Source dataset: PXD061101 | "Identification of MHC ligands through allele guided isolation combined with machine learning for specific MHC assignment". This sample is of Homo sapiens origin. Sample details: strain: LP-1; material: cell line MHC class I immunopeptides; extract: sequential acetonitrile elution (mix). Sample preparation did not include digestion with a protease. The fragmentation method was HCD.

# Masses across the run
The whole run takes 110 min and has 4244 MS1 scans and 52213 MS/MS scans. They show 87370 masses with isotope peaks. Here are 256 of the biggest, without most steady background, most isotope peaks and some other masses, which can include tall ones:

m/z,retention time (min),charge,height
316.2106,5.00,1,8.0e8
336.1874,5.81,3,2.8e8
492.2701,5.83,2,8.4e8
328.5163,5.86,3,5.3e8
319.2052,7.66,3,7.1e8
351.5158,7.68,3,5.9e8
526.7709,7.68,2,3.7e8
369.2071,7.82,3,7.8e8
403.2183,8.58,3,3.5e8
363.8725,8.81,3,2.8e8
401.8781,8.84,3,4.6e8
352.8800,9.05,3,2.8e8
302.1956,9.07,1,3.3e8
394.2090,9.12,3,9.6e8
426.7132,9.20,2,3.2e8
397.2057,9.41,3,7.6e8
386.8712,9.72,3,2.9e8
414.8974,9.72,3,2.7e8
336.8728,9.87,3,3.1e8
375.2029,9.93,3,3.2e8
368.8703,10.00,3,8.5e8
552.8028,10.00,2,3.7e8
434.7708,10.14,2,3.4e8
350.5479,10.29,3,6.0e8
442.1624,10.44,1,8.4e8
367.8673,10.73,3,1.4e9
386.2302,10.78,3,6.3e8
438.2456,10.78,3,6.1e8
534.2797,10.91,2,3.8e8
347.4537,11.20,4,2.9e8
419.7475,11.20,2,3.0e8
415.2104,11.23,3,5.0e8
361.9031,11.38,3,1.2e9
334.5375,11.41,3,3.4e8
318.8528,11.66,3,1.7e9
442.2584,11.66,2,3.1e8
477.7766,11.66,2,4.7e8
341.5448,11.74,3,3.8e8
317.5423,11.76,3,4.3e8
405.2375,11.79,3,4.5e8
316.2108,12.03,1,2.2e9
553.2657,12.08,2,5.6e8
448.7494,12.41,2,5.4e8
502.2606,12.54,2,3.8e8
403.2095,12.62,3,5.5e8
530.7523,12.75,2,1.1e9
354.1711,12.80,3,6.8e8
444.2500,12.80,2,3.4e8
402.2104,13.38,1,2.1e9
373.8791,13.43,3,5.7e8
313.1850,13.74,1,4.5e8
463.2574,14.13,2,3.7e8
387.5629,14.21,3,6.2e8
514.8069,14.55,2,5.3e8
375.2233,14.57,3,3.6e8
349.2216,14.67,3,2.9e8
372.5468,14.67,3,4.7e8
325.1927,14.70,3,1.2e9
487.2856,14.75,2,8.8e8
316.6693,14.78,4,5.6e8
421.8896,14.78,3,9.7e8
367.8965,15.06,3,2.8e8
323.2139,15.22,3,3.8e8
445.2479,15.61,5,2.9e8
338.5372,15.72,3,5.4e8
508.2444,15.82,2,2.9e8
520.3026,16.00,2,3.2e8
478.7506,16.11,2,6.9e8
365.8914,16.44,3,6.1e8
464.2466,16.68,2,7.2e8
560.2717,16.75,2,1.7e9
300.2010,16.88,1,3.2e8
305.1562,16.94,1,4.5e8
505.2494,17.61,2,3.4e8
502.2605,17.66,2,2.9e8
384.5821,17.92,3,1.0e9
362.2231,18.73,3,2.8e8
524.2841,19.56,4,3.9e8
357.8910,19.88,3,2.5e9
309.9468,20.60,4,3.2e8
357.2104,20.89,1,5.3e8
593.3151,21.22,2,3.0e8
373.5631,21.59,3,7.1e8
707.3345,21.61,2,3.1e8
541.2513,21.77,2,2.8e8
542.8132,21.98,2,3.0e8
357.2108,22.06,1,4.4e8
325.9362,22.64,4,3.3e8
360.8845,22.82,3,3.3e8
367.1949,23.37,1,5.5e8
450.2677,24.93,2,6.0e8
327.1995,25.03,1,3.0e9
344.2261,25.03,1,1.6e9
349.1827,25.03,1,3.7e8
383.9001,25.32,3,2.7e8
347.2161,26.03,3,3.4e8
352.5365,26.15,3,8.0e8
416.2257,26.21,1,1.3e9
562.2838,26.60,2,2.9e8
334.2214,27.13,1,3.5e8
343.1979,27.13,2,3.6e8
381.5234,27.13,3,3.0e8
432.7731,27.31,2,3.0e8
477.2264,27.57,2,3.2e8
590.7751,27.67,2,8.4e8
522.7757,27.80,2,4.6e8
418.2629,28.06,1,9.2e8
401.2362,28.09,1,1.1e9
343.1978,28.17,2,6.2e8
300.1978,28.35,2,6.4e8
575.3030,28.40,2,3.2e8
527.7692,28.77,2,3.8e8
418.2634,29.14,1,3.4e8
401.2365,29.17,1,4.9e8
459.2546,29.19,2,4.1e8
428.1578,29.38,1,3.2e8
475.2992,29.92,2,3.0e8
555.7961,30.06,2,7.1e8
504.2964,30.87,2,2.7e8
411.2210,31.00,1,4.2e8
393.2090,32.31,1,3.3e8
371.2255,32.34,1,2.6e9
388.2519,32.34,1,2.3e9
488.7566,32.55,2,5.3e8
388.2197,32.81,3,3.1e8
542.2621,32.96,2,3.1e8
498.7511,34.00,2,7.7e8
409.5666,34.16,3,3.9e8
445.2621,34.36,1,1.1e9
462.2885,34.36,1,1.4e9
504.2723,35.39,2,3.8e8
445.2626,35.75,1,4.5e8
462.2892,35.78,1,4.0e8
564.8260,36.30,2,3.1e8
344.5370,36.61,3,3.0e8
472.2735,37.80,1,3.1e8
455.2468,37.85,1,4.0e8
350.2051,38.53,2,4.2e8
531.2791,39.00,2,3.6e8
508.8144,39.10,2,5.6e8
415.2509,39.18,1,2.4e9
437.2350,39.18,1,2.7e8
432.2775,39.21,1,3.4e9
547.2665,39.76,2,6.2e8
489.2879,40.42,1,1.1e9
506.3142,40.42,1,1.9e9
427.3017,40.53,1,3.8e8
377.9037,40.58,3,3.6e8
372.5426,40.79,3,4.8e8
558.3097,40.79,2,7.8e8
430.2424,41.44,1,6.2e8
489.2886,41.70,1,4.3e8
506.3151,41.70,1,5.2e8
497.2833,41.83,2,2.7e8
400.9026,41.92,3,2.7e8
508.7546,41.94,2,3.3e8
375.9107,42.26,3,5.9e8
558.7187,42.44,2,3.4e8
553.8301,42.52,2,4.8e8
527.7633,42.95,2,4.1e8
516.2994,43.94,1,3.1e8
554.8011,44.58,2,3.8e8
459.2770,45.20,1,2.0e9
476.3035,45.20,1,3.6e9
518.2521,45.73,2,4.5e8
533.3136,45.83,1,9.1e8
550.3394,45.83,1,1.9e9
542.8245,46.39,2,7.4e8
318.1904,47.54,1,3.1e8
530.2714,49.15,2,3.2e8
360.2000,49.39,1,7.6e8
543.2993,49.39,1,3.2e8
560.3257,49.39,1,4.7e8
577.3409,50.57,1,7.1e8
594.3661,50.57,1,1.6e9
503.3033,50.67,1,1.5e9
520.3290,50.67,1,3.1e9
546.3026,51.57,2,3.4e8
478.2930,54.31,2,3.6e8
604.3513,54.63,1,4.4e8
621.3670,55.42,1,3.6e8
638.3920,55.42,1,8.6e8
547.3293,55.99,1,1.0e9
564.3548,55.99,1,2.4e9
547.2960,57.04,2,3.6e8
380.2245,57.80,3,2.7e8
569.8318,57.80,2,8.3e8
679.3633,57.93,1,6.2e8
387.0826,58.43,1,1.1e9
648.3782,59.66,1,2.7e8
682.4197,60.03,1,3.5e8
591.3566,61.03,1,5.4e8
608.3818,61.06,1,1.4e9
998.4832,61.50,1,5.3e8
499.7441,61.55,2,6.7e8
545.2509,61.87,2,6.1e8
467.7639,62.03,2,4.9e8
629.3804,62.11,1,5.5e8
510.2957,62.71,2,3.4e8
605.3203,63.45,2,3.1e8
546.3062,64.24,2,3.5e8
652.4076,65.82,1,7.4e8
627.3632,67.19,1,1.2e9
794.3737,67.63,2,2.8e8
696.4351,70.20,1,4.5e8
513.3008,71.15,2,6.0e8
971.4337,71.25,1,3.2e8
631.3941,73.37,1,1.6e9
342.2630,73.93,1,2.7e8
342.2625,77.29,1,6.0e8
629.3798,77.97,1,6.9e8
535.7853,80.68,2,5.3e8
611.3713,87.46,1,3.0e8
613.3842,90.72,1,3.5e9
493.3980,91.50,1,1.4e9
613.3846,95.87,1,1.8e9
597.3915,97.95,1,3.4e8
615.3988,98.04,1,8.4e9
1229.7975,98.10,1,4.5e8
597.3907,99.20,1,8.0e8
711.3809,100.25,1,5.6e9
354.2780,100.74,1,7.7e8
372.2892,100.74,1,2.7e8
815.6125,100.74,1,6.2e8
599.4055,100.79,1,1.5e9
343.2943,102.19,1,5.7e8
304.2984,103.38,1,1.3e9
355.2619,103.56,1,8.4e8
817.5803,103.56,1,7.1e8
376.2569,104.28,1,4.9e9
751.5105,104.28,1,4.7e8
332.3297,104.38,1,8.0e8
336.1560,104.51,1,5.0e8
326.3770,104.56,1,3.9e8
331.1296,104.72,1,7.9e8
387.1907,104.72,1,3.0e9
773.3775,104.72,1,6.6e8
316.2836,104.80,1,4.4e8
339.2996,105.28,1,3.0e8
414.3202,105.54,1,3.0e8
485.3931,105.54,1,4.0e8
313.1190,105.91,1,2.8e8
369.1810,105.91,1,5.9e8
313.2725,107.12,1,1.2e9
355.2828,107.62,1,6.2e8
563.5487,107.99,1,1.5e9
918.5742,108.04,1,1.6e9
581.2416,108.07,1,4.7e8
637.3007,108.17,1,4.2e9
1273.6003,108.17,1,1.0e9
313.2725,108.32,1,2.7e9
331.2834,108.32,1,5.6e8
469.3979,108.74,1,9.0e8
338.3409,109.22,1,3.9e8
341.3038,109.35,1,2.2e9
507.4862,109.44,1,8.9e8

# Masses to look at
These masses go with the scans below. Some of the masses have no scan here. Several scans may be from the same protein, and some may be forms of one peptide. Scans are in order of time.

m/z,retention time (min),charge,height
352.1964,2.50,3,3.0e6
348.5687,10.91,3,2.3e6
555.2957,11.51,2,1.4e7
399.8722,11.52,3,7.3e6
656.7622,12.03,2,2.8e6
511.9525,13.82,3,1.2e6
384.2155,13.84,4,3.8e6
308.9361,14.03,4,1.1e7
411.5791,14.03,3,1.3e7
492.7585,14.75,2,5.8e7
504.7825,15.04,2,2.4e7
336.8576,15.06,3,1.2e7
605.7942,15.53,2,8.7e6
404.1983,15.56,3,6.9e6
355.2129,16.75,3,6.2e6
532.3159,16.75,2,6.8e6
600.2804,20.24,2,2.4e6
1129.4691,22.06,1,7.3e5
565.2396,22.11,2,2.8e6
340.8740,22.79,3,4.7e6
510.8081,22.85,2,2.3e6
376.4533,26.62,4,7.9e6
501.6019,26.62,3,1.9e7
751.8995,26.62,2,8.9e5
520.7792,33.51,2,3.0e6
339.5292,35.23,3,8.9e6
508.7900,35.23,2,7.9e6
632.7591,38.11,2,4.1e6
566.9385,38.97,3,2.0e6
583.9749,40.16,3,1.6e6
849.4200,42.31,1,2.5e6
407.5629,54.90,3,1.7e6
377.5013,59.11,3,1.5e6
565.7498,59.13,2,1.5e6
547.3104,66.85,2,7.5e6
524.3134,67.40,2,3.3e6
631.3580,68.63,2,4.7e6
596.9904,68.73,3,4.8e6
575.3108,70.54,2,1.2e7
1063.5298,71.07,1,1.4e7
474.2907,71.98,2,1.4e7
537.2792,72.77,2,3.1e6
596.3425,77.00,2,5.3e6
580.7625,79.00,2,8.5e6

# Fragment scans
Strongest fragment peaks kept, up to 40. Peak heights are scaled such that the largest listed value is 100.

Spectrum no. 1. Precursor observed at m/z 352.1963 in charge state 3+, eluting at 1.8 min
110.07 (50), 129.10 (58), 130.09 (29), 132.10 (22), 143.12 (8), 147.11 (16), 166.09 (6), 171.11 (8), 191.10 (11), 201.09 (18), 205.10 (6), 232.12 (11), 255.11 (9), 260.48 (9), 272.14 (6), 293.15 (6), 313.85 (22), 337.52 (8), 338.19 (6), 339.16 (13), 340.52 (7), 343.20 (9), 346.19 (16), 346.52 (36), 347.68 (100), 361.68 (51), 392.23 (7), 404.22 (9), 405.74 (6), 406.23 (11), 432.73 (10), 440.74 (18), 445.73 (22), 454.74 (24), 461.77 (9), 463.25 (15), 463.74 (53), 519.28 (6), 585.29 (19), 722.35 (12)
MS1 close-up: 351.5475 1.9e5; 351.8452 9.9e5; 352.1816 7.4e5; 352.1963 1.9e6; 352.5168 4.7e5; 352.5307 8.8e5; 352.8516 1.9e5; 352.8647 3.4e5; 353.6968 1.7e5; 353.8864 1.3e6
What it could be: {"DRHERITK": 0.99}
From: Vacuolar protein sorting-associated protein 51 homolog (VPS51, Q9UID3)
Matched peaks: y1-H2O 129.10, immonium H 110.07, precursor-NH3^3 346.52, y1-NH3 130.09, b7^2 454.74, y7^3 313.85, b7-H2O^2 445.73, precursor-H2O^3 346.19, y1 147.11, b5-NH3^2 339.16, b6^2 404.22, y7-NH3^2 461.77, b2-NH3 255.11, y6^2 392.23, b2 272.14, b3^2 205.10

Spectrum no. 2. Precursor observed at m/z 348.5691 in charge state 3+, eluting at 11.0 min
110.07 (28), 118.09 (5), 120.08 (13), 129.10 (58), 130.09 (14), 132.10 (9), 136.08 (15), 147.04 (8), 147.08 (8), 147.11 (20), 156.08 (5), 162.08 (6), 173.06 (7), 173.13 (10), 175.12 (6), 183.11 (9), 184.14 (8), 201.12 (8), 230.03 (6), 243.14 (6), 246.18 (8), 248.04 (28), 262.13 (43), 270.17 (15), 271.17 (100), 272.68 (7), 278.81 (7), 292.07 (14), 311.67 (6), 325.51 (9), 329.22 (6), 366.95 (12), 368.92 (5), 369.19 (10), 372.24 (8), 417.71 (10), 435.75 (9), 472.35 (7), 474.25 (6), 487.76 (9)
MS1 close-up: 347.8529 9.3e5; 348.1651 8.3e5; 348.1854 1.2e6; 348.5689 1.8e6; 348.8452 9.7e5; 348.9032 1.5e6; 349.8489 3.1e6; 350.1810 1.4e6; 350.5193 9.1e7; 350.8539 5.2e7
What it could be: {"RSKTVILVK": 0.90}
From: Probable RNA-binding protein 19 (RBM19, Q9Y4C8)
Matched peaks: y1-H2O 129.10, y1 147.11, y1-NH3 130.09, b3 372.24, y2 246.18, y4 472.35

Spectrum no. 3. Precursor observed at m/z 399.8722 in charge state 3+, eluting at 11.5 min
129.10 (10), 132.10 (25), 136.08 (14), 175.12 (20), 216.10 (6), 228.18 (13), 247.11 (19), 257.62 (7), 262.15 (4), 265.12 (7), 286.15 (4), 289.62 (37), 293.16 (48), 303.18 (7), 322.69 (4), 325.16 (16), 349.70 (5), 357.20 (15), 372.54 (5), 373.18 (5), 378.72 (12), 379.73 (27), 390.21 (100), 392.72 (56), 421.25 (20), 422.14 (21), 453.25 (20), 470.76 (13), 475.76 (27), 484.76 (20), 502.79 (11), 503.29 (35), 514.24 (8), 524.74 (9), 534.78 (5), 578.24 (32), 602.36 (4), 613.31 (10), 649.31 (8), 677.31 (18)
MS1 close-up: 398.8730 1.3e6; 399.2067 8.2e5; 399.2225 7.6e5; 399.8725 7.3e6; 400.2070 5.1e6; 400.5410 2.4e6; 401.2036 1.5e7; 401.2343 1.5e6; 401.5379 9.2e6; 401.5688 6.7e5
What it could be: {"EYM[Oxidation]RVISQR": 0.99}
From: Thioredoxin reductase-like selenoprotein T (SELENOT, P62341)
Matched peaks: y3 390.21, b4-H2O^2 289.62, y4 503.29, b4-H2O 578.24, y6^2 379.73, b3-H2O 422.14, y1 175.12, y7^2 453.25, y7-CH4SO^2 421.25, b5-H2O 677.31, immonium Y 136.08, y8-CH4SO^2 502.79, a2 265.12, y2 303.18, SQ internal 216.10, y8^2 534.78, y3-NH3 373.18, y2-NH3 286.15, y5 602.36

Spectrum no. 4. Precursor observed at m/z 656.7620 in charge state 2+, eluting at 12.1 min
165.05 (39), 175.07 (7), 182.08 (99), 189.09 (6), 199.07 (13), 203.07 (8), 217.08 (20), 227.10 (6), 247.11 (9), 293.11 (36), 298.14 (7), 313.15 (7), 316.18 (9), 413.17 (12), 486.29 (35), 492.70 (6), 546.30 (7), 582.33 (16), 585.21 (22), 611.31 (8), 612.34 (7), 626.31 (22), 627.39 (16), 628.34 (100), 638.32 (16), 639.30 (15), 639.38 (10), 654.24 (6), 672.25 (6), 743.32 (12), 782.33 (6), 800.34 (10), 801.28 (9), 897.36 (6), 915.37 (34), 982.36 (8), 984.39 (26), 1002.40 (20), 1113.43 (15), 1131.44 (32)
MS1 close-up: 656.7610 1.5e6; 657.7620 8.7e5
What it could be: {"DSKPEADGDSEY": 0.99}
From: Zinc finger protein 609 (ZNF609, O15014)
Matched peaks: y1 182.08, y2-H2O 293.11, b9 915.37, b11 1131.44, b10-H2O 984.39, PEADGD internal 585.21, b10 1002.40, SE internal 217.08, b11-H2O 1113.43, SE-H2O internal 199.07, PEAD internal 413.17, b7 743.32, b8 800.34, y9 982.36, b2 203.07, a2 175.07, b3-H2O 313.15, PEA internal 298.14, PE internal 227.10, b10-H2O^2 492.70, b9-H2O 897.36, SE-CO internal 189.09, b8-H2O 782.33

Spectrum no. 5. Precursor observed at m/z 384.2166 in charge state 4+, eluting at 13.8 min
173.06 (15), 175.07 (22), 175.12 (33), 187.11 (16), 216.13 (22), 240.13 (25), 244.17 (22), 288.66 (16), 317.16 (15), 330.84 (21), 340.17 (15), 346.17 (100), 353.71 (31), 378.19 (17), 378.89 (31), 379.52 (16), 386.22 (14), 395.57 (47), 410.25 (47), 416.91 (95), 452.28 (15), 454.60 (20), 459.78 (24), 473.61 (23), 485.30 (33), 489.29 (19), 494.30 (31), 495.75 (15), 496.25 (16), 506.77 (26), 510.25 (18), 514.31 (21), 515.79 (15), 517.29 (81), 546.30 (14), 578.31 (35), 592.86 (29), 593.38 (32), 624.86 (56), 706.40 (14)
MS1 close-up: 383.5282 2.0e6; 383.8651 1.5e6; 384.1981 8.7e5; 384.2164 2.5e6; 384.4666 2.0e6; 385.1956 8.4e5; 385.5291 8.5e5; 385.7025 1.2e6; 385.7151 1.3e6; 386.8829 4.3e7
What it could be: {"DGISKDVLKKM[Oxidation]QR": 0.99}
From: Probable ATP-dependent RNA helicase DHX40 (DHX40, Q8IX18)
Matched peaks: y10^3 416.91, y8^2 517.29, y10^2 624.86, y6^2 410.25, y4 578.31, y8-CH4SO^2 485.30, y1 175.12, y5^2 353.71, y10-CH4SO^2 592.86, y7^2 459.78, y12^3 473.61, SK internal 216.13, y4-CH4SO 514.31, y11^3 454.60, b2 173.06, y5 706.40, y3-CH4SO 386.22

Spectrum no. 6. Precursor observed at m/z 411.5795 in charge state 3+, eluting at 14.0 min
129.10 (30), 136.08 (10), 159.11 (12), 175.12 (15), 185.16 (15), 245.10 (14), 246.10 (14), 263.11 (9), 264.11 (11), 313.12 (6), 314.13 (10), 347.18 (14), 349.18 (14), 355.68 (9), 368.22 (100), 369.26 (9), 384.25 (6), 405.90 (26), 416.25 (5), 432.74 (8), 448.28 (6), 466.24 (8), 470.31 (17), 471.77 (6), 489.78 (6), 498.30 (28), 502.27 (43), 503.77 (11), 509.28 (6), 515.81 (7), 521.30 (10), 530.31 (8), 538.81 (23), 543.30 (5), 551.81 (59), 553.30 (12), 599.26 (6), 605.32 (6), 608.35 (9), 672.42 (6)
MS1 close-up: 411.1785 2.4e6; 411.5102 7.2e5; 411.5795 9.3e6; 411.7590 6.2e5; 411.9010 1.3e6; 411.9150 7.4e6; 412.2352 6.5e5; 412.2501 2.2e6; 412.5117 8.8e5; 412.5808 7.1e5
What it could be: {"LVREIRQYR": 0.99}
From: GTPase KRas (KRAS, P01116) (or a close relative)
Matched peaks: y5^2 368.22, y8-NH3^2 551.81, y7-NH3^2 502.27, b4 498.30, precursor-NH3^3 405.90, a4 470.31, a2 185.16, y1 175.12, b8-NH3^2 521.30, immonium Y 136.08, b3 369.26, y3 466.24, y6^2 432.74, y4-NH3 605.32, b6^2 384.25, b7^2 448.28

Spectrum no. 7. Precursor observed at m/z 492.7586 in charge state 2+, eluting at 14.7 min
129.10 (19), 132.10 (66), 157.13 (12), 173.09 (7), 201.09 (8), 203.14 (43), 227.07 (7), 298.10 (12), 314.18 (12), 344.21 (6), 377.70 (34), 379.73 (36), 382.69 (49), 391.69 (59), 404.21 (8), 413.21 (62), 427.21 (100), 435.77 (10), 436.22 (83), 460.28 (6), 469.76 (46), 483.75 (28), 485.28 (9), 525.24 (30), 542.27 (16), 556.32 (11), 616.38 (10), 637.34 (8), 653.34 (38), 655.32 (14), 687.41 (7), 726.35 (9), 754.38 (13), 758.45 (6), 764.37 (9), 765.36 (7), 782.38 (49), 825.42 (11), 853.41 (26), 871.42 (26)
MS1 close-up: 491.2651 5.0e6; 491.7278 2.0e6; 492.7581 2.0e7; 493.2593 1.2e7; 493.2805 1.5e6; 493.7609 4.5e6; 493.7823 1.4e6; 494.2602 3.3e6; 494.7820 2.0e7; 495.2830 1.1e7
What it could be: {"[Gln->pyro-Glu]-QDAARKEAL": 0.99}
From: U6 snRNA-associated Sm-like protein LSm2 (LSM2, Q9Y333)
Matched peaks: b8^2 427.21, y1 132.10, b7^2 391.69, b7 782.38, b7-H2O^2 382.69, y2 203.14, b6 653.34, y7^2 379.73, b5 525.24, precursor-H2O^2 483.75, b8 853.41, a7 754.38, b3 298.10, a8 825.42, y5 616.38, ARKE internal 485.28, b7-H2O 764.37, EA internal 201.09, EA-CO internal 173.09, y6 687.41, b2 227.07, b7-NH3 765.36, y7 758.45, y6^2 344.21, y4 460.28

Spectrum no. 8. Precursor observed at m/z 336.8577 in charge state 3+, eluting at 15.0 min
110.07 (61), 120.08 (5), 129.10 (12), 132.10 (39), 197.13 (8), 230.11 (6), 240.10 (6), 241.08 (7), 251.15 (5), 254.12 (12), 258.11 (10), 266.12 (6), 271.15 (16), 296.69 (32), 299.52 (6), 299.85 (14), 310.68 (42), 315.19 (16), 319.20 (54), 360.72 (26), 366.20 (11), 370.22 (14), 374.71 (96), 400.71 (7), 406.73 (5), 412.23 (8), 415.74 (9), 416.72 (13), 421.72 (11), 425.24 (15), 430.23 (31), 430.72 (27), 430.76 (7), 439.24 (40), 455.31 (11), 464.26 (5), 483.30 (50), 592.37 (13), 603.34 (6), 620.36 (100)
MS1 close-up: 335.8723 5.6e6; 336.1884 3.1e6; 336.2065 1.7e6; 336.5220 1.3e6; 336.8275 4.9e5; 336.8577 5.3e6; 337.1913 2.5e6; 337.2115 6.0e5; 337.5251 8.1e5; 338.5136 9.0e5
What it could be: {"NRVLHQEL": 0.99}
From: Angiomotin-like protein 1 (AMOTL1, Q8IY63)
Matched peaks: b5 620.36, b6^2 374.71, immonium H 110.07, b4 483.30, b5^2 310.68, b7^2 439.24, y1 132.10, b7-H2O^2 430.23, b7-NH3^2 430.72, b2 271.15, b3 370.22, a5 592.37, b2-NH3 254.12, a4 455.31, b6-NH3^2 366.20, QE internal 258.11, b5-NH3 603.34, QE-CO internal 230.11, QE-H2O internal 240.10, HQ internal 266.12, LH internal 251.15

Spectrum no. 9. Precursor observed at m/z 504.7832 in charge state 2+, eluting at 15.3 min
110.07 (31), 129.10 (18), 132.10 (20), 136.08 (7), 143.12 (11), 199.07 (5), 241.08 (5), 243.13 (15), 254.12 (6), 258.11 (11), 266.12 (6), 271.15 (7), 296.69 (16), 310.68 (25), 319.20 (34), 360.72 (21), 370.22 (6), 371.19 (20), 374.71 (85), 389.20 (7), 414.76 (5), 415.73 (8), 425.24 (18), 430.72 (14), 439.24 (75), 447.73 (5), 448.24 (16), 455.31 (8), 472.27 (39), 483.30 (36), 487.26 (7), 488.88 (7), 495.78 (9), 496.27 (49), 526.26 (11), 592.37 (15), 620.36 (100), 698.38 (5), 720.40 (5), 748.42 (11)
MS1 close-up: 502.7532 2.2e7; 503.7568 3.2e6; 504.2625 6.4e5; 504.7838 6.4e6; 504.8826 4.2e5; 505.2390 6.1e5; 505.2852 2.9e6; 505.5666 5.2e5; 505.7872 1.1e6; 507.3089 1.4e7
The same neutral mass as scan 8, at another charge and at about the same time. Shared peaks include that scan's b2, b3, b4, b5, b5^2, b6^2, b7^2 and y1.
What it could be: {"NRVLHQEL": 0.99}
From: Angiomotin-like protein 1 (AMOTL1, Q8IY63)
Matched peaks: b5 620.36, b6^2 374.71, b7^2 439.24, precursor-NH3^2 496.27, b4 483.30, immonium H 110.07, b5^2 310.68, y3-H2O 371.19, y1 132.10, y2-H2O 243.13, a5 592.37, b7-NH3^2 430.72, b6 748.42, QE internal 258.11, y4 526.26, precursor-H2O^2 495.78, a4 455.31, b2 271.15, y3 389.20, HQ internal 266.12, b3 370.22, b2-NH3 254.12, y6-H2O 720.40

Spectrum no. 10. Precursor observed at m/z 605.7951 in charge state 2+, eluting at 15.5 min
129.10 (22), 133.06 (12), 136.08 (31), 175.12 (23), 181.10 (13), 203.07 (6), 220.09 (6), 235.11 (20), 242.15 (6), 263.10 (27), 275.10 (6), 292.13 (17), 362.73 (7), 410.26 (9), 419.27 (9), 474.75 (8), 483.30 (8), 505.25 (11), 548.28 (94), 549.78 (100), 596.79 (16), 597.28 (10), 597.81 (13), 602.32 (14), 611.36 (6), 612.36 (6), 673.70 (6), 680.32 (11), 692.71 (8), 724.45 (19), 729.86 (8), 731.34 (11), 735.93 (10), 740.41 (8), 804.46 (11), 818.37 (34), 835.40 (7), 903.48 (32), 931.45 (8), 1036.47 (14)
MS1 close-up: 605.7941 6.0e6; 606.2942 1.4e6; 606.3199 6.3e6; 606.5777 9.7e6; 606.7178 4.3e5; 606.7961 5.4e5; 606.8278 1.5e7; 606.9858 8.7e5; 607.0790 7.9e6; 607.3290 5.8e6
What it could be: {"DFISGGSRSER": 0.90}
From: Integrin beta-8 (ITGB8, P26012)
Matched peaks: y10^2 548.28, y8-NH3 818.37, b2 263.10, y1 175.12, a2 235.11, precursor-H2O^2 596.79, b10 1036.47, y7-NH3 731.34, precursor-NH3^2 597.28, y9^2 474.75, y9-NH3 931.45, y8 835.40

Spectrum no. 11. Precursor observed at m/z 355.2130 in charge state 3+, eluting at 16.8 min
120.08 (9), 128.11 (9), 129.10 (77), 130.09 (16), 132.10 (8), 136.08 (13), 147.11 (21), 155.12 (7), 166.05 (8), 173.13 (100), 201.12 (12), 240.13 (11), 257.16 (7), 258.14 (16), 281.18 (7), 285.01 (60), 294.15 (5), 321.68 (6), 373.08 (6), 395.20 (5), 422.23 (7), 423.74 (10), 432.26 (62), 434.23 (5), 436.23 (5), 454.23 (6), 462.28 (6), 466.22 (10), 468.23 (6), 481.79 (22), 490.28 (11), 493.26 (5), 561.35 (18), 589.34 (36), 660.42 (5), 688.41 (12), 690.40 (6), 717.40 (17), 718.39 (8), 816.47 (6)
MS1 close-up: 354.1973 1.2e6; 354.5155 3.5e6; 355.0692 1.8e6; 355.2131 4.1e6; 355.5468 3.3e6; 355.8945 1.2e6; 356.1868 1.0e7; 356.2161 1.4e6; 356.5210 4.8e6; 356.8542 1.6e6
What it could be: {"TVYRGLVQK": 0.99}
From: Surfeit locus protein 2 (SURF2, Q15527)
Matched peaks: a2 173.13, y1-H2O 129.10, y7^2 432.26, y8^2 481.79, y1 147.11, y1-NH3 130.09, y2-NH3 258.14, immonium Y 136.08, b2 201.12, YRGL internal 490.28, y7-NH3^2 423.74, y2-H2O 257.16, b6 690.40

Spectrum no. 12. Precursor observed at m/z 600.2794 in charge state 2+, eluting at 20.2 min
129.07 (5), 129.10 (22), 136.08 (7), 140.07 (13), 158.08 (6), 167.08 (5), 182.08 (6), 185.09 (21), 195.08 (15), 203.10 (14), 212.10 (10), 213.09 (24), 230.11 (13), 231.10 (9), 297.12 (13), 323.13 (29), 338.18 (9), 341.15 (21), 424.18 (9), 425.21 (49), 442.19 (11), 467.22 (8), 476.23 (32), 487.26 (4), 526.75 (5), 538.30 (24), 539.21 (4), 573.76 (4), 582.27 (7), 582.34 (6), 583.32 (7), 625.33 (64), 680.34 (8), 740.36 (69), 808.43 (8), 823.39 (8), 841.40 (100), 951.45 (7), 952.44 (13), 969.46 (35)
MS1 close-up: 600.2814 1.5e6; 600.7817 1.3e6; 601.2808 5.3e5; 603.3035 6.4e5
What it could be: {"ETQTDSISRY": 0.99}
From: Protein phosphatase 1 regulatory subunit 12A (PPP1R12A, O14974)
Matched peaks: y7 841.40, y6 740.36, y5 625.33, y3 425.21, y8 969.46, y8-H2O^2 476.23, b2-H2O 213.09, y4 538.30, b3-H2O 341.15, a2 203.10, TQ internal 230.11, y8-NH3 952.44, b4-H2O 442.19, TQ-H2O internal 212.10, y2 338.18, b2 231.10, y7-H2O 823.39, y8-H2O 951.45, immonium Y 136.08, y1 182.08, y9-H2O^2 526.75

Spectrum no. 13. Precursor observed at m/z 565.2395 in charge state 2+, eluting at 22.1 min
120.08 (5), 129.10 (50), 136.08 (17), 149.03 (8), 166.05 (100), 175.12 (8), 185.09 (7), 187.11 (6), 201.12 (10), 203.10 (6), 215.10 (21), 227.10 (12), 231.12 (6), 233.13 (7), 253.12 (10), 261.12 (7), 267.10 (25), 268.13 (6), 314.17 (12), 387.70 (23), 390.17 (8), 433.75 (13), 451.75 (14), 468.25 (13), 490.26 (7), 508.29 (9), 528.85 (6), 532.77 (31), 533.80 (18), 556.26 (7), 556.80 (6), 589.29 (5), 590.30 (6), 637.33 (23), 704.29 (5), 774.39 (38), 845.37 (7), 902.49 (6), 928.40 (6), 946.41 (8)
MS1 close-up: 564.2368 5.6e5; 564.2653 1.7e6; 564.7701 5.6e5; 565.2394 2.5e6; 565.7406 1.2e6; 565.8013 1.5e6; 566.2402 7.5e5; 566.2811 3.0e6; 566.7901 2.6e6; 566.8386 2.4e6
What it could be: {"YPEPSTSTTM[Oxidation]": 0.90}
From: Protein SON (SON, P18583)
Matched peaks: y1 166.05, y2 267.10, immonium Y 136.08, b3 390.17, b9-H2O 946.41, b2 261.12, b8-H2O 845.37, a2 233.13, y2-CH4SO 203.10

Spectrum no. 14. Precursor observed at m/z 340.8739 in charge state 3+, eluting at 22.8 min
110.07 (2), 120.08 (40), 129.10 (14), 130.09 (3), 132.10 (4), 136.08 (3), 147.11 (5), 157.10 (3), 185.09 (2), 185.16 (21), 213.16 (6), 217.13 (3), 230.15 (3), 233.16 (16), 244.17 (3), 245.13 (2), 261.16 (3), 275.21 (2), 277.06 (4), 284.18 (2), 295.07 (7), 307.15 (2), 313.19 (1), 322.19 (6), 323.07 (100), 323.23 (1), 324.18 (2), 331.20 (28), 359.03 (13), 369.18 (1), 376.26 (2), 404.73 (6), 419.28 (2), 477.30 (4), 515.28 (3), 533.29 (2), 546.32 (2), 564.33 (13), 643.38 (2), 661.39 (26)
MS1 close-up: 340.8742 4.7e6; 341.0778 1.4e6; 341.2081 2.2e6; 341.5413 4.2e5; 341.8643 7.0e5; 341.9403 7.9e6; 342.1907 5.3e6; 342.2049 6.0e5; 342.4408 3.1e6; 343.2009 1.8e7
What it could be: {"VLFPSTTKK": 0.99}
From: DNA-directed RNA polymerase I subunit RPA34 (POLR1G, O15446)
Matched peaks: immonium F 120.08, y6^2 331.20, y6 661.39, a2 185.16, LF-CO internal 233.16, y1-H2O 129.10, y5 564.33, y7^2 404.73, b2 213.16, y6-H2O^2 322.19, y1 147.11, y4 477.30, FP-CO internal 217.13, PSTTK internal 515.28, y1-NH3 130.09, y4-H2O^2 230.15, LF internal 261.16, PS-CO internal 157.10, PS internal 185.09, y5-H2O 546.32, y6-H2O 643.38, FP internal 245.13, y2 275.21, y3 376.26

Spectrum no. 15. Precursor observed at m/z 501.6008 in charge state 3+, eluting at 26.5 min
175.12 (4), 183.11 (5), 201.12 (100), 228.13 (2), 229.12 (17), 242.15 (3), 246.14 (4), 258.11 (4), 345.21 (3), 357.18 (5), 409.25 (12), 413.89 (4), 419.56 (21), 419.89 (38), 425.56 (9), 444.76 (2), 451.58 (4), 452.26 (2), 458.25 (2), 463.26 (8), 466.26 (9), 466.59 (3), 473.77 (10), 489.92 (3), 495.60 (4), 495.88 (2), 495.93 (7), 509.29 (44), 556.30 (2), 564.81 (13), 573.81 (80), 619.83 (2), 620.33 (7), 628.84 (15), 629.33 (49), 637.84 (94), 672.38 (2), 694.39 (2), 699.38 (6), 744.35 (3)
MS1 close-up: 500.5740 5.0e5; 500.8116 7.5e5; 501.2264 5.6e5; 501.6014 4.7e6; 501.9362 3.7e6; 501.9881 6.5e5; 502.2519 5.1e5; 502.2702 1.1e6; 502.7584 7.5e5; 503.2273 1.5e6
What it could be: {"DLQEAEKTIGRSR": 0.99}
From: Protein phosphatase 1 regulatory subunit 12A (PPP1R12A, O14974)
Matched peaks: a2 201.12, y11^2 637.84, y10^2 573.81, y11-NH3^2 629.33, y9^2 509.29, b2 229.12, y11-H2O^2 628.84, y10-H2O^2 564.81, y7^2 409.25, y8^2 473.77, y11^3 425.56, y12^3 463.26, precursor-NH3^3 495.93, b3 357.18, QE internal 258.11, y1 175.12, precursor-H2O^3 495.60, LQ internal 242.15, y6^2 345.21, y6-NH3 672.38, y4-NH3 458.25, y12^2 694.39

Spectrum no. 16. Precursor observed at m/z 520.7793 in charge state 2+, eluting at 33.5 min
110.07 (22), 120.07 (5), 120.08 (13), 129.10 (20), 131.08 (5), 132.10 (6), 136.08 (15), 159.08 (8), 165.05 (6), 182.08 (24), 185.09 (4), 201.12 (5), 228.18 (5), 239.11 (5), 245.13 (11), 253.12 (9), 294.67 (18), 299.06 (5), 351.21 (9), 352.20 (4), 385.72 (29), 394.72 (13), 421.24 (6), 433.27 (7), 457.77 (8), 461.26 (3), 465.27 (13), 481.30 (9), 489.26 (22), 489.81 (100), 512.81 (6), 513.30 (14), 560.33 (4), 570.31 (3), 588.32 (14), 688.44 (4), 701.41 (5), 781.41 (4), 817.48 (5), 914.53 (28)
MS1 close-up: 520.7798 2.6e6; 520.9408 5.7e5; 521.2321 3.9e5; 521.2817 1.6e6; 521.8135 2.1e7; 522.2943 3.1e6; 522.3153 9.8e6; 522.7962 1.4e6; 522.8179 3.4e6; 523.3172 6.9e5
What it could be: {"HTIHVLSAY": 0.99}
From: Cullin-9 (CUL9, Q8IWT3)
Matched peaks: b7-H2O^2 385.72, y1 182.08, immonium H 110.07, b4 489.26, b5^2 294.67, immonium Y 136.08, b5 588.32, b7^2 394.72, b4^2 245.13, b6^2 351.21, y2 253.12, SA internal 159.08, b8-H2O^2 421.24, LS internal 201.12, b2 239.11, SA-CO internal 131.08, b6 701.41, a5 560.33, b3 352.20, b5-H2O 570.31, a4 461.26

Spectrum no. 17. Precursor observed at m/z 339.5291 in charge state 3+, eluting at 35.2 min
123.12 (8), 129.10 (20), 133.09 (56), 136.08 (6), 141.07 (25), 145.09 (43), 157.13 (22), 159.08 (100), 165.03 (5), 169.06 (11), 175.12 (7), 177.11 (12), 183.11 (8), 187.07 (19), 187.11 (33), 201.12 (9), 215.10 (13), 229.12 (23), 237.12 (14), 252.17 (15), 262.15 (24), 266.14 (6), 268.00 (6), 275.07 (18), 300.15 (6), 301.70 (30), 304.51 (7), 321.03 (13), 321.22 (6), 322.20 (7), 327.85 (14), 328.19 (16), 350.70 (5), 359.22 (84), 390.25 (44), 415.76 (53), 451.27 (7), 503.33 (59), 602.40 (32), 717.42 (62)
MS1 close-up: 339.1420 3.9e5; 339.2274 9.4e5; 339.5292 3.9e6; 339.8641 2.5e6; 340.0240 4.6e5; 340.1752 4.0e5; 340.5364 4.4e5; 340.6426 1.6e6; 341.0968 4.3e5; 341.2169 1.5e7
What it could be: {"DAIDVLKSR": 0.99}
From: DNA-dependent protein kinase catalytic subunit (PRKDC, P78527)
Matched peaks: a2 159.08, y6^2 359.22, y6 717.42, y4 503.33, y7^2 415.76, y3 390.25, DV-CO internal 187.11, y5 602.40, y5^2 301.70, y2 262.15, ID internal 229.12, b2 187.07, IDV internal 328.19, y4^2 252.17, DV internal 215.10, b2-H2O 169.06, ID-CO internal 201.12, y1 175.12, y8^2 451.27, b3 300.15, y6-NH3^2 350.70

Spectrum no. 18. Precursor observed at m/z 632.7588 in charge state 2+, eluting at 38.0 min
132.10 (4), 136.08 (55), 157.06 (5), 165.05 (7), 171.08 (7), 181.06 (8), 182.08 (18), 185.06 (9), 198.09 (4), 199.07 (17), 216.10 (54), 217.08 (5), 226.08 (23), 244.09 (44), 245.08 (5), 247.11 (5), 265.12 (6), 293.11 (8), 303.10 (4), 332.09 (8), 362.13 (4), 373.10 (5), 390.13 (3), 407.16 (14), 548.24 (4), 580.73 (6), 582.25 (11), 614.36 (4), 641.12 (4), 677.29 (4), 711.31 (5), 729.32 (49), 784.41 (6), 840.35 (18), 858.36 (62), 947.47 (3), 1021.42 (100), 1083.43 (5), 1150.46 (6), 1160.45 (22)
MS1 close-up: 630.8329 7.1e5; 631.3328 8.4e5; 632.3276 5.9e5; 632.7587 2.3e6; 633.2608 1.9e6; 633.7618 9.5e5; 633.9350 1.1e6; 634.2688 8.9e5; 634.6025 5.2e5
What it could be: {"NEYEFRDEY": 0.99}
From: Lysosomal cholesterol signaling protein (GPR155, Q7Z3F1)
Matched peaks: y7 1021.42, y6 858.36, immonium Y 136.08, a2 216.10, y5 729.32, b2 244.09, b2-H2O 226.08, y1 182.08, y6-H2O 840.35, b3 407.16, y4 582.25, y2-H2O 293.11, y8 1150.46, DE-CO internal 217.08, b8 1083.43, DE internal 245.08, y5-H2O 711.31, EFRD internal 548.24, b3-NH3 390.13

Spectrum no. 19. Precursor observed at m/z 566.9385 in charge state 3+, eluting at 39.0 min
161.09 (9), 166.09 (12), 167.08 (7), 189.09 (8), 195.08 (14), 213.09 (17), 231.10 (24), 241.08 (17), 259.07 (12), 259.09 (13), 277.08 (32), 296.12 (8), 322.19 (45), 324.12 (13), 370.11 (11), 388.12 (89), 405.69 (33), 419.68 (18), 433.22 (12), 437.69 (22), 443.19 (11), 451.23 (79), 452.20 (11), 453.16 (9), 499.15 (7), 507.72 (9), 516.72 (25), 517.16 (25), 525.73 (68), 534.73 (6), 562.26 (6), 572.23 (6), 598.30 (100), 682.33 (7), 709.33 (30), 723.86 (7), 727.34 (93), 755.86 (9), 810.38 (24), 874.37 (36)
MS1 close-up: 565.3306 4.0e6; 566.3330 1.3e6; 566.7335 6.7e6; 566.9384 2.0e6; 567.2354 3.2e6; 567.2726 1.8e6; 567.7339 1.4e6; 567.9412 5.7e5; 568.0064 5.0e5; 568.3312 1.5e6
What it could be: {"STFDTQITKKM[Oxidation]GYY": 0.60}
From: DNA-dependent protein kinase catalytic subunit (PRKDC, P78527), if the peptide is right
Matched peaks: a2 161.09, y12^2 755.86, b2 189.09, y12-CH4SO^2 723.86, y11^2 682.33

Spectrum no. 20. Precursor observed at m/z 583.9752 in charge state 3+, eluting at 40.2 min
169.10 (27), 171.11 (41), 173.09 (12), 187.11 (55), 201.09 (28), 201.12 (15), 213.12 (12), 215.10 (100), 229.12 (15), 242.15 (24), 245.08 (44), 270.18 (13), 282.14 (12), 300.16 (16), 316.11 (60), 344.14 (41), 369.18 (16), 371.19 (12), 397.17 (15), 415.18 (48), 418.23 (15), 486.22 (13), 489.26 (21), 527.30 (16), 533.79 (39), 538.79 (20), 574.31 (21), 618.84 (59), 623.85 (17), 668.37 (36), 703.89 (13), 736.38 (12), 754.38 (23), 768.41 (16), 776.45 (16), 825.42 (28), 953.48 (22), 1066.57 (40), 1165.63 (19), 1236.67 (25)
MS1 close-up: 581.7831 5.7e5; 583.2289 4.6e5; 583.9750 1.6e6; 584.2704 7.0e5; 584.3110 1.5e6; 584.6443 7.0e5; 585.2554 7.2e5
What it could be: {"VDEAVAVLQAHQAKEAA": 0.99}
From: Polyadenylate-binding protein 1 (PABPC1, P11940)
Matched peaks: b2 215.10, DEA internal 316.11, y12^2 618.84, a2 187.11, b4 415.18, DE internal 245.08, AV internal 171.11, b3 344.14, y10 1066.57, y10^2 533.79, y13^2 668.37, y8 825.42, EA internal 201.09, y12 1236.67, LQ internal 242.15, y7 754.38, y9 953.48, y11-H2O^2 574.31, y5 489.26, y11 1165.63, y15^2 768.41, EAV internal 300.16, b4-H2O 397.17, y4 418.23, y14^2 703.89, VAV internal 270.18, y7-H2O 736.38, EAV-H2O internal 282.14, EAVA internal 371.19, EA-CO internal 173.09

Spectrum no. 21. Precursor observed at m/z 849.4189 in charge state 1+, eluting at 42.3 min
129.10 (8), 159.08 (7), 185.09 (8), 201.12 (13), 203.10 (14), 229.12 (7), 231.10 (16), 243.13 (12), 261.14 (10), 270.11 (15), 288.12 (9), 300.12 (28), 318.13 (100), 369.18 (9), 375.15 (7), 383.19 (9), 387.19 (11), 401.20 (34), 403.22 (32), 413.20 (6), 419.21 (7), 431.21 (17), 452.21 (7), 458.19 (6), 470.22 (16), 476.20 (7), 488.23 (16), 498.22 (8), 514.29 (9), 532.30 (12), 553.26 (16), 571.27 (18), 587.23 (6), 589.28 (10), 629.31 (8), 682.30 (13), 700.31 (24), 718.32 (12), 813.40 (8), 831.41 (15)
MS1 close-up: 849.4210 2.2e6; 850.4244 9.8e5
What it could be: {"TTDIGTEL": 0.99}
From: Protein wntless homolog (WLS, Q5T9L3)
Matched peaks: b3 318.13, y4-H2O 401.20, a4 403.22, b7-H2O 700.31, b6-H2O 571.27, b4 431.21, b5 488.23, b5-H2O 470.22, TE internal 231.10, GTE-H2O internal 270.11, precursor-H2O 831.41, b2 203.10, DI-CO internal 201.12, b7 718.32, y5 532.30, y2-H2O 243.13, TDIG internal 387.19, b6 589.28, y2 261.14, GTE internal 288.12, y5-H2O 514.29, y6-H2O 629.31, y4 419.21, GT internal 159.08, DI internal 229.12, b4-H2O 413.20

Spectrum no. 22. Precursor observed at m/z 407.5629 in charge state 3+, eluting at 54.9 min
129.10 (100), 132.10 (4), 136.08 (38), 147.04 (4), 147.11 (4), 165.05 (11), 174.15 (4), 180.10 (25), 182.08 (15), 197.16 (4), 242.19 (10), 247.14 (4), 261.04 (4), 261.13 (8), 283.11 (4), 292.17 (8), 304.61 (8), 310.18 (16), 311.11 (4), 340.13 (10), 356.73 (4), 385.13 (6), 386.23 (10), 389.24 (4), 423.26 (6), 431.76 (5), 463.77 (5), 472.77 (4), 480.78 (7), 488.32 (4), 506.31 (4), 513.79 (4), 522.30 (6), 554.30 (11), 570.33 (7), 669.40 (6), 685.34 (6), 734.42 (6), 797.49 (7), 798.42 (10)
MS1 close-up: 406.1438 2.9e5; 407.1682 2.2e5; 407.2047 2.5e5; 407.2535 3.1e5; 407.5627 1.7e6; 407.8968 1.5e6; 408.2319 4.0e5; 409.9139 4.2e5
What it could be: {"IM[Oxidation]YKVFLKY": 0.99}
From: AP-3 complex subunit delta-1 (AP3D1, O14617)
Matched peaks: immonium Y 136.08, y2 310.18, y1 182.08, y8^2 554.30, b6 798.42, precursor-CH4SO^3 386.23, b2 261.13, y2-H2O 292.17, y7^2 480.78, y4 570.33, y6 797.49, y3 423.26, y8-CH4SO^2 522.30, b6-CH4SO 734.42, y5 669.40, KVFL internal 488.32

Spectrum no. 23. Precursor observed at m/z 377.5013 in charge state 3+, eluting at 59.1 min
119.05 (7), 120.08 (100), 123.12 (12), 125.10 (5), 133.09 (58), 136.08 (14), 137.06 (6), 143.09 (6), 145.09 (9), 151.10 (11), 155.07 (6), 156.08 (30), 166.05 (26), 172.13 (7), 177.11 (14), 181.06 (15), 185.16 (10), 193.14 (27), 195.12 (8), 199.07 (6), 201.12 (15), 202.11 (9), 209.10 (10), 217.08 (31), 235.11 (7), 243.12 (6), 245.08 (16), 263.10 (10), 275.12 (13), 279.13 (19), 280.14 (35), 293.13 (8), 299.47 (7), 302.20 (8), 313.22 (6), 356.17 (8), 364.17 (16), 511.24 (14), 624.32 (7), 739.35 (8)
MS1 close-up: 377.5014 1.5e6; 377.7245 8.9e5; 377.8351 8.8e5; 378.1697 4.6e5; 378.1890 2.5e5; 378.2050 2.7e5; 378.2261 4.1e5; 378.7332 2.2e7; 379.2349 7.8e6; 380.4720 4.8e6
What it could be: {"DEFDLFAHH": 0.99}
From: Origin recognition complex subunit 4 (ORC4, O43929)
Matched peaks: immonium F 120.08, a2 217.08, y1 156.08, y3 364.17, b2 245.08, y4 511.24, y2-H2O 275.12, y2 293.13, y6 739.35, FAH internal 356.17, y5 624.32

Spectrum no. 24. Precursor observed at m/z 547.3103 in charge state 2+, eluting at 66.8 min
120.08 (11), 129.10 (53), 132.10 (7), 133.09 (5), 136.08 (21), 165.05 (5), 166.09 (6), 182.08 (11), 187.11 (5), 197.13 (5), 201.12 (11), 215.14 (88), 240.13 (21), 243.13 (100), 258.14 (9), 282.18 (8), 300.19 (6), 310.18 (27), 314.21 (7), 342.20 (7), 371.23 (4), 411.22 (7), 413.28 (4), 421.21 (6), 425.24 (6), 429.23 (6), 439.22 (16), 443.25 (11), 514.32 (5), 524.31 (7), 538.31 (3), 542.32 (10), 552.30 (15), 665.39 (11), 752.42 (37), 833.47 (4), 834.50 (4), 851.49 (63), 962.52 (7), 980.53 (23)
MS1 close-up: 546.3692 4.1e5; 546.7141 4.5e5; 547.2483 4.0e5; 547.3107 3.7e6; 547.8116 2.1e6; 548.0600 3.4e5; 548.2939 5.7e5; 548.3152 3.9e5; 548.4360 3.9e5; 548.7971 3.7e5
What it could be: {"LEVSLLEKY": 0.99}
From: Proteasome assembly chaperone 1 (PSMG1, O95456)
Matched peaks: b2 243.13, a2 215.14, y7 851.49, y6 752.42, y2 310.18, y8 980.53, EK-H2O internal 240.13, immonium Y 136.08, y3 439.22, y4 552.30, y1 182.08, SLLE internal 443.25, SL internal 201.12, y5 665.39, b5 542.32, EK internal 258.14, VSL-H2O internal 282.18, b4-H2O 411.22, b5-H2O 524.31, b3 342.20, y8-H2O 962.52, a3 314.21, VSL internal 300.19, b4 429.23, y3-H2O 421.21, VS internal 187.11, a5 514.32, LEK internal 371.23, y7-H2O 833.47, VSLL internal 413.28, precursor-H2O^2 538.31

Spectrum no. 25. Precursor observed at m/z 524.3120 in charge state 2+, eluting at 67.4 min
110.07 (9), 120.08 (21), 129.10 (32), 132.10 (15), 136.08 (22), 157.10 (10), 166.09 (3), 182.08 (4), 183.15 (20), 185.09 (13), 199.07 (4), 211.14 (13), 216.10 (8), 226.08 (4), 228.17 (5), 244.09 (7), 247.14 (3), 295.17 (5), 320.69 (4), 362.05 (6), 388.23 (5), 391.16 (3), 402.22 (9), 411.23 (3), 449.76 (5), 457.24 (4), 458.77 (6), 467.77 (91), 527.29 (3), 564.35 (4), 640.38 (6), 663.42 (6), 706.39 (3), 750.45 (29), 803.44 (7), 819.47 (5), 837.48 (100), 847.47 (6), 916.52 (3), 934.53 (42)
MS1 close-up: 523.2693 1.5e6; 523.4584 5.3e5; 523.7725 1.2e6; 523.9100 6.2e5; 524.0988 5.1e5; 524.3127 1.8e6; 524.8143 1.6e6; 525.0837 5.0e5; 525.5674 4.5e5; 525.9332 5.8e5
What it could be: {"LPSSVRIYL": 0.99}
From: Alpha-mannosidase 2x (MAN2A2, P49641)
Matched peaks: y7 837.48, y8^2 467.77, y8 934.53, y6 750.45, immonium Y 136.08, a2 183.15, y1 132.10, b2 211.14, PS internal 185.09, PS-CO internal 157.10, b6 640.38, y5 663.42, b8^2 458.77, y2 295.17, y7-H2O 819.47, b8-H2O^2 449.76, y4 564.35, b6^2 320.69, b8 916.52, PSSVR internal 527.29

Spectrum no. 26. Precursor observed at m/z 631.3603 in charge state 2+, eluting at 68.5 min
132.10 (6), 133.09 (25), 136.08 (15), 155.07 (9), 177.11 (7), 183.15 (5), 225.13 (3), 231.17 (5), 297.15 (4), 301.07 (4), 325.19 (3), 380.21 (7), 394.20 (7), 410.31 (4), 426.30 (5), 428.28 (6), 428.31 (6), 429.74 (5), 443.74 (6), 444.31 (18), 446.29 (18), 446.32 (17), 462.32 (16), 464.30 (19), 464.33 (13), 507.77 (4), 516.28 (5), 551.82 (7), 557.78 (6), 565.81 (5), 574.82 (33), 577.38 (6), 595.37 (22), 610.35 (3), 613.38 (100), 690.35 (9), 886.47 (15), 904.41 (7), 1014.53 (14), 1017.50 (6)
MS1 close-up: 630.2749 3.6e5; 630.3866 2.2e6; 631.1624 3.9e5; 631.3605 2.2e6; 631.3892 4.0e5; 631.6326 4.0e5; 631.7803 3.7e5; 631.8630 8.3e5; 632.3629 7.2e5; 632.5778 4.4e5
What it could be: {"[Gln->pyro-Glu]-QPRRWPVQVL": 0.60}
From: ADP-ribosylation factor-like protein 6-interacting protein 6 (ARL6IP6, Q8N6S5), if the peptide is right
Matched peaks: b7-NH3 886.47, b8-NH3 1014.53, b5-NH3 690.35, b6-NH3^2 394.20, y1 132.10, b7-NH3^2 443.74, b8^2 516.28, y2 231.17, b9^2 565.81, b8-NH3^2 507.77

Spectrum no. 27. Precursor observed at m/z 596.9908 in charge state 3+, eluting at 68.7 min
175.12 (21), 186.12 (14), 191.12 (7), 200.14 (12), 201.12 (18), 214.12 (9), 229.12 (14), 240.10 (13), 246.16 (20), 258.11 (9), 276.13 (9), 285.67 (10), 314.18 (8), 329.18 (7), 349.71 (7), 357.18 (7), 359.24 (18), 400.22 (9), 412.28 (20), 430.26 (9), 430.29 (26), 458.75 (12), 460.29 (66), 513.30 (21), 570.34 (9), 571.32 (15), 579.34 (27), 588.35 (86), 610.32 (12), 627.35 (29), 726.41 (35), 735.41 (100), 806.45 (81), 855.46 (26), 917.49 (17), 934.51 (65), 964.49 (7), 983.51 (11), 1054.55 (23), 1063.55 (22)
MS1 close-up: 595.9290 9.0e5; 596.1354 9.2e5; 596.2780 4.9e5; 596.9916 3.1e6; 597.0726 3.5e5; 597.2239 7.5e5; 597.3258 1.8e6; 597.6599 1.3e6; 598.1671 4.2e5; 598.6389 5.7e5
What it could be: {"AKEAINVEQAFQTIAR": 0.99}
From: Ras-related protein Rab-7a (RAB7A, P51149)
Matched peaks: y6 735.41, y5 588.35, y7 806.45, y4 460.29, y8 934.51, b7 726.41, b6 627.35, b8 855.46, b10 1054.55, y9 1063.55, b5 513.30, y1 175.12, y2 246.16, VE-CO internal 201.12, y3 359.24, y8-NH3 917.49, y5-NH3 571.32, VE internal 229.12, NV-CO internal 186.12, EQ-H2O internal 240.10, y8-H2O^2 458.75, b2 200.14, b6-NH3 610.32, b9 983.51, y5-H2O^2 285.67, FQ internal 276.13, NV internal 214.12, y5-H2O 570.34, b4 400.22, EQ internal 258.11, b6^2 314.18, b3 329.18, VEQ internal 357.18

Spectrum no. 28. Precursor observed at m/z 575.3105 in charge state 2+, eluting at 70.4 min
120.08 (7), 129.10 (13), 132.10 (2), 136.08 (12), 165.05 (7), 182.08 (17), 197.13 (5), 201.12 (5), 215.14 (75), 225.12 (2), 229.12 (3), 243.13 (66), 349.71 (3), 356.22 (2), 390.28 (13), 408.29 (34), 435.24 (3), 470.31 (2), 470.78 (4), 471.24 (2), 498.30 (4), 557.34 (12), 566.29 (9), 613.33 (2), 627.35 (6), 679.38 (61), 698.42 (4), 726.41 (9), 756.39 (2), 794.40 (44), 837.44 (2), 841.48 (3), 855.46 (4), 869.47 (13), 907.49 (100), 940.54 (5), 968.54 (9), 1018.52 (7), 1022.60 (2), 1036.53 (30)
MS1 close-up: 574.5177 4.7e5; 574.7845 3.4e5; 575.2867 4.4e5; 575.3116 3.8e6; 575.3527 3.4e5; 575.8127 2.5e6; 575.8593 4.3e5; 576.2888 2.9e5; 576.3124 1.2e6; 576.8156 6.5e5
What it could be: {"LELDIREVY": 0.99}
From: Guanine nucleotide-binding protein-like 1 (GNL1, P36915)
Matched peaks: y7 907.49, a2 215.14, b2 243.13, y5 679.38, y6 794.40, y8 1036.53, y1 182.08, b7 869.47, immonium Y 136.08, y4 566.29, b8 968.54, y8-H2O 1018.52, LD-CO internal 201.12, a8 940.54, LDIR internal 498.30, b7^2 435.24, LD internal 229.12, a7 841.48, b4 471.24, b3 356.22, b2-H2O 225.12

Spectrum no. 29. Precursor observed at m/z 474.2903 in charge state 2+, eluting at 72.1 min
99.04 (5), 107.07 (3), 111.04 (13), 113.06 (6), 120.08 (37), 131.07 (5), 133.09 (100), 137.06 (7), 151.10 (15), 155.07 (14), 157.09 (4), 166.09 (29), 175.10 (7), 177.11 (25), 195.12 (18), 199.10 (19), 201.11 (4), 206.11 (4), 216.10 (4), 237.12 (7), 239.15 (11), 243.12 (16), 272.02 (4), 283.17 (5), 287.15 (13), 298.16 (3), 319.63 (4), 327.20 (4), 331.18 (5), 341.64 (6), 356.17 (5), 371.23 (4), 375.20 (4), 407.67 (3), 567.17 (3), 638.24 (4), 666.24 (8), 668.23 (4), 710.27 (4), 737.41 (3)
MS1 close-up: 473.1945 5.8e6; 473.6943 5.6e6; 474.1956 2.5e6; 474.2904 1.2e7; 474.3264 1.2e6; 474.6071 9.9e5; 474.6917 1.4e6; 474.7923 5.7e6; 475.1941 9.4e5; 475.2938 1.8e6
What it could be: not identified

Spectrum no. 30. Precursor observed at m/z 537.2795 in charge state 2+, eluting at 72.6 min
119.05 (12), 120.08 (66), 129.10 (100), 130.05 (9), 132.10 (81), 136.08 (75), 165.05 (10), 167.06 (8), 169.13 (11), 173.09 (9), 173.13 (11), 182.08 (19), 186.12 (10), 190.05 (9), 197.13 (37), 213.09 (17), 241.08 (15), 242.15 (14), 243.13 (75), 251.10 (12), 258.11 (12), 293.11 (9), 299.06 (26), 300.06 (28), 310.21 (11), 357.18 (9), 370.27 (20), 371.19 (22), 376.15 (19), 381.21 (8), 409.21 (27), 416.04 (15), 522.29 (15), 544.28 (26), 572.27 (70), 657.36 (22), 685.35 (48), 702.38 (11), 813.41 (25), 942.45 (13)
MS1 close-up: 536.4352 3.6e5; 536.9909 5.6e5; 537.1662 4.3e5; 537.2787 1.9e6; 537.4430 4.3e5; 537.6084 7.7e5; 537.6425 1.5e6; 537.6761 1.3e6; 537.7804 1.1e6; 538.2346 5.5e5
What it could be: {"YPDPVIQEL": 0.95}
From: Transport and Golgi organization protein 6 homolog (TANGO6, Q9C0B7)
Matched peaks: y1 132.10, y2-H2O 243.13, immonium Y 136.08, b5 572.27, b6 685.35, PV internal 197.13, PDPV internal 409.21, a5 544.28, b7 813.41, a6 657.36, y3-H2O 371.19, b3 376.15, PD internal 213.09, PDPVI internal 522.29, IQ internal 242.15, b8 942.45, QE internal 258.11, PV-CO internal 169.13, PVI internal 310.21

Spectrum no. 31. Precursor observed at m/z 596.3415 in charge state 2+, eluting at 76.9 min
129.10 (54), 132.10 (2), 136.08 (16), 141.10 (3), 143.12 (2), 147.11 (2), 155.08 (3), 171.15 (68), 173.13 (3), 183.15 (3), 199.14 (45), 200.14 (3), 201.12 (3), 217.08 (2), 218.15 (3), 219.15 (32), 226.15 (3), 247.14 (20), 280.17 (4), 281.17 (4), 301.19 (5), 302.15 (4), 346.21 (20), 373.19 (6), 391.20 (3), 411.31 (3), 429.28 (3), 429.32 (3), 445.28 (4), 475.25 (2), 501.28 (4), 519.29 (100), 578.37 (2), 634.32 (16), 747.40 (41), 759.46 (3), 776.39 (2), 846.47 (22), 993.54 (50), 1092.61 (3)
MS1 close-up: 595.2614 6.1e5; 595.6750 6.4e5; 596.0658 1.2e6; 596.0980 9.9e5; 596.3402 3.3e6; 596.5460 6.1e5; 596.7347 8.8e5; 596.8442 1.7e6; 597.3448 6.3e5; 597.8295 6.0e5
What it could be: {"VVFVIDPGFAK": 0.99}
From: ATP-dependent RNA helicase DHX15 (DHX15, O43143)
Matched peaks: y5 519.29, a2 171.15, y1-H2O 129.10, y9 993.54, b2 199.14, y7 747.40, VF-CO internal 219.15, y8 846.47, VF internal 247.14, b3 346.21, y6 634.32, PGFA internal 373.19, PGF internal 302.15, b4 445.28, PG internal 155.08, y2 218.15, y2-NH3 201.12, y2-H2O 200.14, y10 1092.61, y1 147.11, FVID internal 475.25

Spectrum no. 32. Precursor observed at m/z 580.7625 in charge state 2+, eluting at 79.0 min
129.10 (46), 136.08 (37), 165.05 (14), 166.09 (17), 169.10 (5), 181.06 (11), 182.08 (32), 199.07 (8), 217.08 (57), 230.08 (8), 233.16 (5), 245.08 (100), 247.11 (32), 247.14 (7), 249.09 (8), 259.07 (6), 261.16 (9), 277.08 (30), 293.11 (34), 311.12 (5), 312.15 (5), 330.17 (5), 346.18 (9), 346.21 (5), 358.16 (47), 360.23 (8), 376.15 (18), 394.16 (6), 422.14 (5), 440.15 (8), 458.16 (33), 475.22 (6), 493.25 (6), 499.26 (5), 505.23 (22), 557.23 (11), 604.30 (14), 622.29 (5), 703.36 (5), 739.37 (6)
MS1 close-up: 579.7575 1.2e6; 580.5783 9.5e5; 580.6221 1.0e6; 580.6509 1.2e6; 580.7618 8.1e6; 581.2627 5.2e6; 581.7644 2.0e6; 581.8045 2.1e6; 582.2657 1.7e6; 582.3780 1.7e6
What it could be: {"DELFVVM[Oxidation]EY": 0.99}
From: Serine/threonine-protein kinase PAK 2 (PAK2, Q13177)
Matched peaks: b2 245.08, a2 217.08, b3 358.16, immonium Y 136.08, y2-H2O 293.11, y3 458.16, y1 182.08, VM[Oxidation] internal 247.11, M[Oxidation]E internal 277.08, b4 505.23, VM[Oxidation]E internal 376.15, b5 604.30, y4 557.23, LF internal 261.16, VVM[Oxidation] internal 346.18, M[Oxidation]E-CO internal 249.09, LFV internal 360.23, y3-H2O 440.15, FV internal 247.14, y3-CH4SO 394.16, M[Oxidation]E-H2O internal 259.07, y6-CH4SO 739.37, FVVM[Oxidation] internal 493.25, VVM[Oxidation]E internal 475.22, FVV internal 346.21, y2 311.12, b6 703.36, LF-CO internal 233.16, a3 330.17

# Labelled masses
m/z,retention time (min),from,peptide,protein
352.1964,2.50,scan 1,DRHERITK,VPS51
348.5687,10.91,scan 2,RSKTVILVK,RBM19
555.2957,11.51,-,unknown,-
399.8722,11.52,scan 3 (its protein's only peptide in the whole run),EYM[Oxidation]RVISQR,SELENOT (rests on one peptide)
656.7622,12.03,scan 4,DSKPEADGDSEY,ZNF609
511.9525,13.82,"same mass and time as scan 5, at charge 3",DGISKDVLKKM[Oxidation]QR,DHX40
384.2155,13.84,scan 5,DGISKDVLKKM[Oxidation]QR,DHX40
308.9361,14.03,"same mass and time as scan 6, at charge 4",LVREIRQYR,KRAS (or a close relative)
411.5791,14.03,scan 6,LVREIRQYR,KRAS (or a close relative)
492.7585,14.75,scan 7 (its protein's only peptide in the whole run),[Gln->pyro-Glu]-QDAARKEAL,LSM2 (rests on one peptide)
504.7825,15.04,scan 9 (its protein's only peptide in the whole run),NRVLHQEL,AMOTL1 (rests on one peptide)
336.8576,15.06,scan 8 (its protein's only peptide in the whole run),NRVLHQEL,AMOTL1 (rests on one peptide)
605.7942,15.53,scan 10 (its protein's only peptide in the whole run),DFISGGSRSER,ITGB8 (rests on one peptide)
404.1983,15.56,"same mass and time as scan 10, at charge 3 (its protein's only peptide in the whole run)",DFISGGSRSER,ITGB8 (rests on one peptide)
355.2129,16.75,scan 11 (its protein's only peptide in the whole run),TVYRGLVQK,SURF2 (rests on one peptide)
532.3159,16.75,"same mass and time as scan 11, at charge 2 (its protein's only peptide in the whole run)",TVYRGLVQK,SURF2 (rests on one peptide)
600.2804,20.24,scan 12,ETQTDSISRY,PPP1R12A
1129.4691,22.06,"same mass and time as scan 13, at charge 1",YPEPSTSTTM[Oxidation],SON
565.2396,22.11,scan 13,YPEPSTSTTM[Oxidation],SON
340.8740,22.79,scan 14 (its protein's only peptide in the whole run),VLFPSTTKK,POLR1G (rests on one peptide)
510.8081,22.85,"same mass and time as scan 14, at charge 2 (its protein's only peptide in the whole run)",VLFPSTTKK,POLR1G (rests on one peptide)
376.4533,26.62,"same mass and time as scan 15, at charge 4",DLQEAEKTIGRSR,PPP1R12A
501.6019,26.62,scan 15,DLQEAEKTIGRSR,PPP1R12A
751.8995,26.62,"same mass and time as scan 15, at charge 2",DLQEAEKTIGRSR,PPP1R12A
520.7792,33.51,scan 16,HTIHVLSAY,CUL9
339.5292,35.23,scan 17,DAIDVLKSR,PRKDC
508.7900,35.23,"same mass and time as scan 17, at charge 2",DAIDVLKSR,PRKDC
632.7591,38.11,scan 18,NEYEFRDEY,GPR155
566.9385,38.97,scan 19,STFDTQITKKM[Oxidation]GYY (uncertain),"PRKDC, if the peptide is right"
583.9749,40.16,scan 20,VDEAVAVLQAHQAKEAA,PABPC1
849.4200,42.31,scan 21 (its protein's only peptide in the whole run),TTDIGTEL,WLS (rests on one peptide)
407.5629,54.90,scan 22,IM[Oxidation]YKVFLKY,AP3D1
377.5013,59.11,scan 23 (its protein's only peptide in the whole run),DEFDLFAHH,ORC4 (rests on one peptide)
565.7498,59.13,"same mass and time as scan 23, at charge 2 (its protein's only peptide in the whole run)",DEFDLFAHH,ORC4 (rests on one peptide)
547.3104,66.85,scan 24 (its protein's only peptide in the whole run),LEVSLLEKY,PSMG1 (rests on one peptide)
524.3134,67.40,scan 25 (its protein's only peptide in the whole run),LPSSVRIYL,MAN2A2 (rests on one peptide)
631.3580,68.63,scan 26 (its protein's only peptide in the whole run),[Gln->pyro-Glu]-QPRRWPVQVL (uncertain),"ARL6IP6, if the peptide is right (rests on one peptide)"
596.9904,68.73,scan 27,AKEAINVEQAFQTIAR,RAB7A
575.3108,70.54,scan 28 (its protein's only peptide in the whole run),LELDIREVY,GNL1 (rests on one peptide)
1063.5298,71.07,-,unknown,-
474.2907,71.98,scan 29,unknown,-
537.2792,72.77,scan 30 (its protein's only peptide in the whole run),YPDPVIQEL,TANGO6 (rests on one peptide)
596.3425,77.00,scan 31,VVFVIDPGFAK,DHX15
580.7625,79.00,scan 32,DELFVVM[Oxidation]EY,PAK2

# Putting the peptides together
- Scans 12 and 15: 2 peptides of Protein phosphatase 1 regulatory subunit 12A (PPP1R12A, O14974). These scans cover residues 703-715 and 881-890 of its 1030 residues.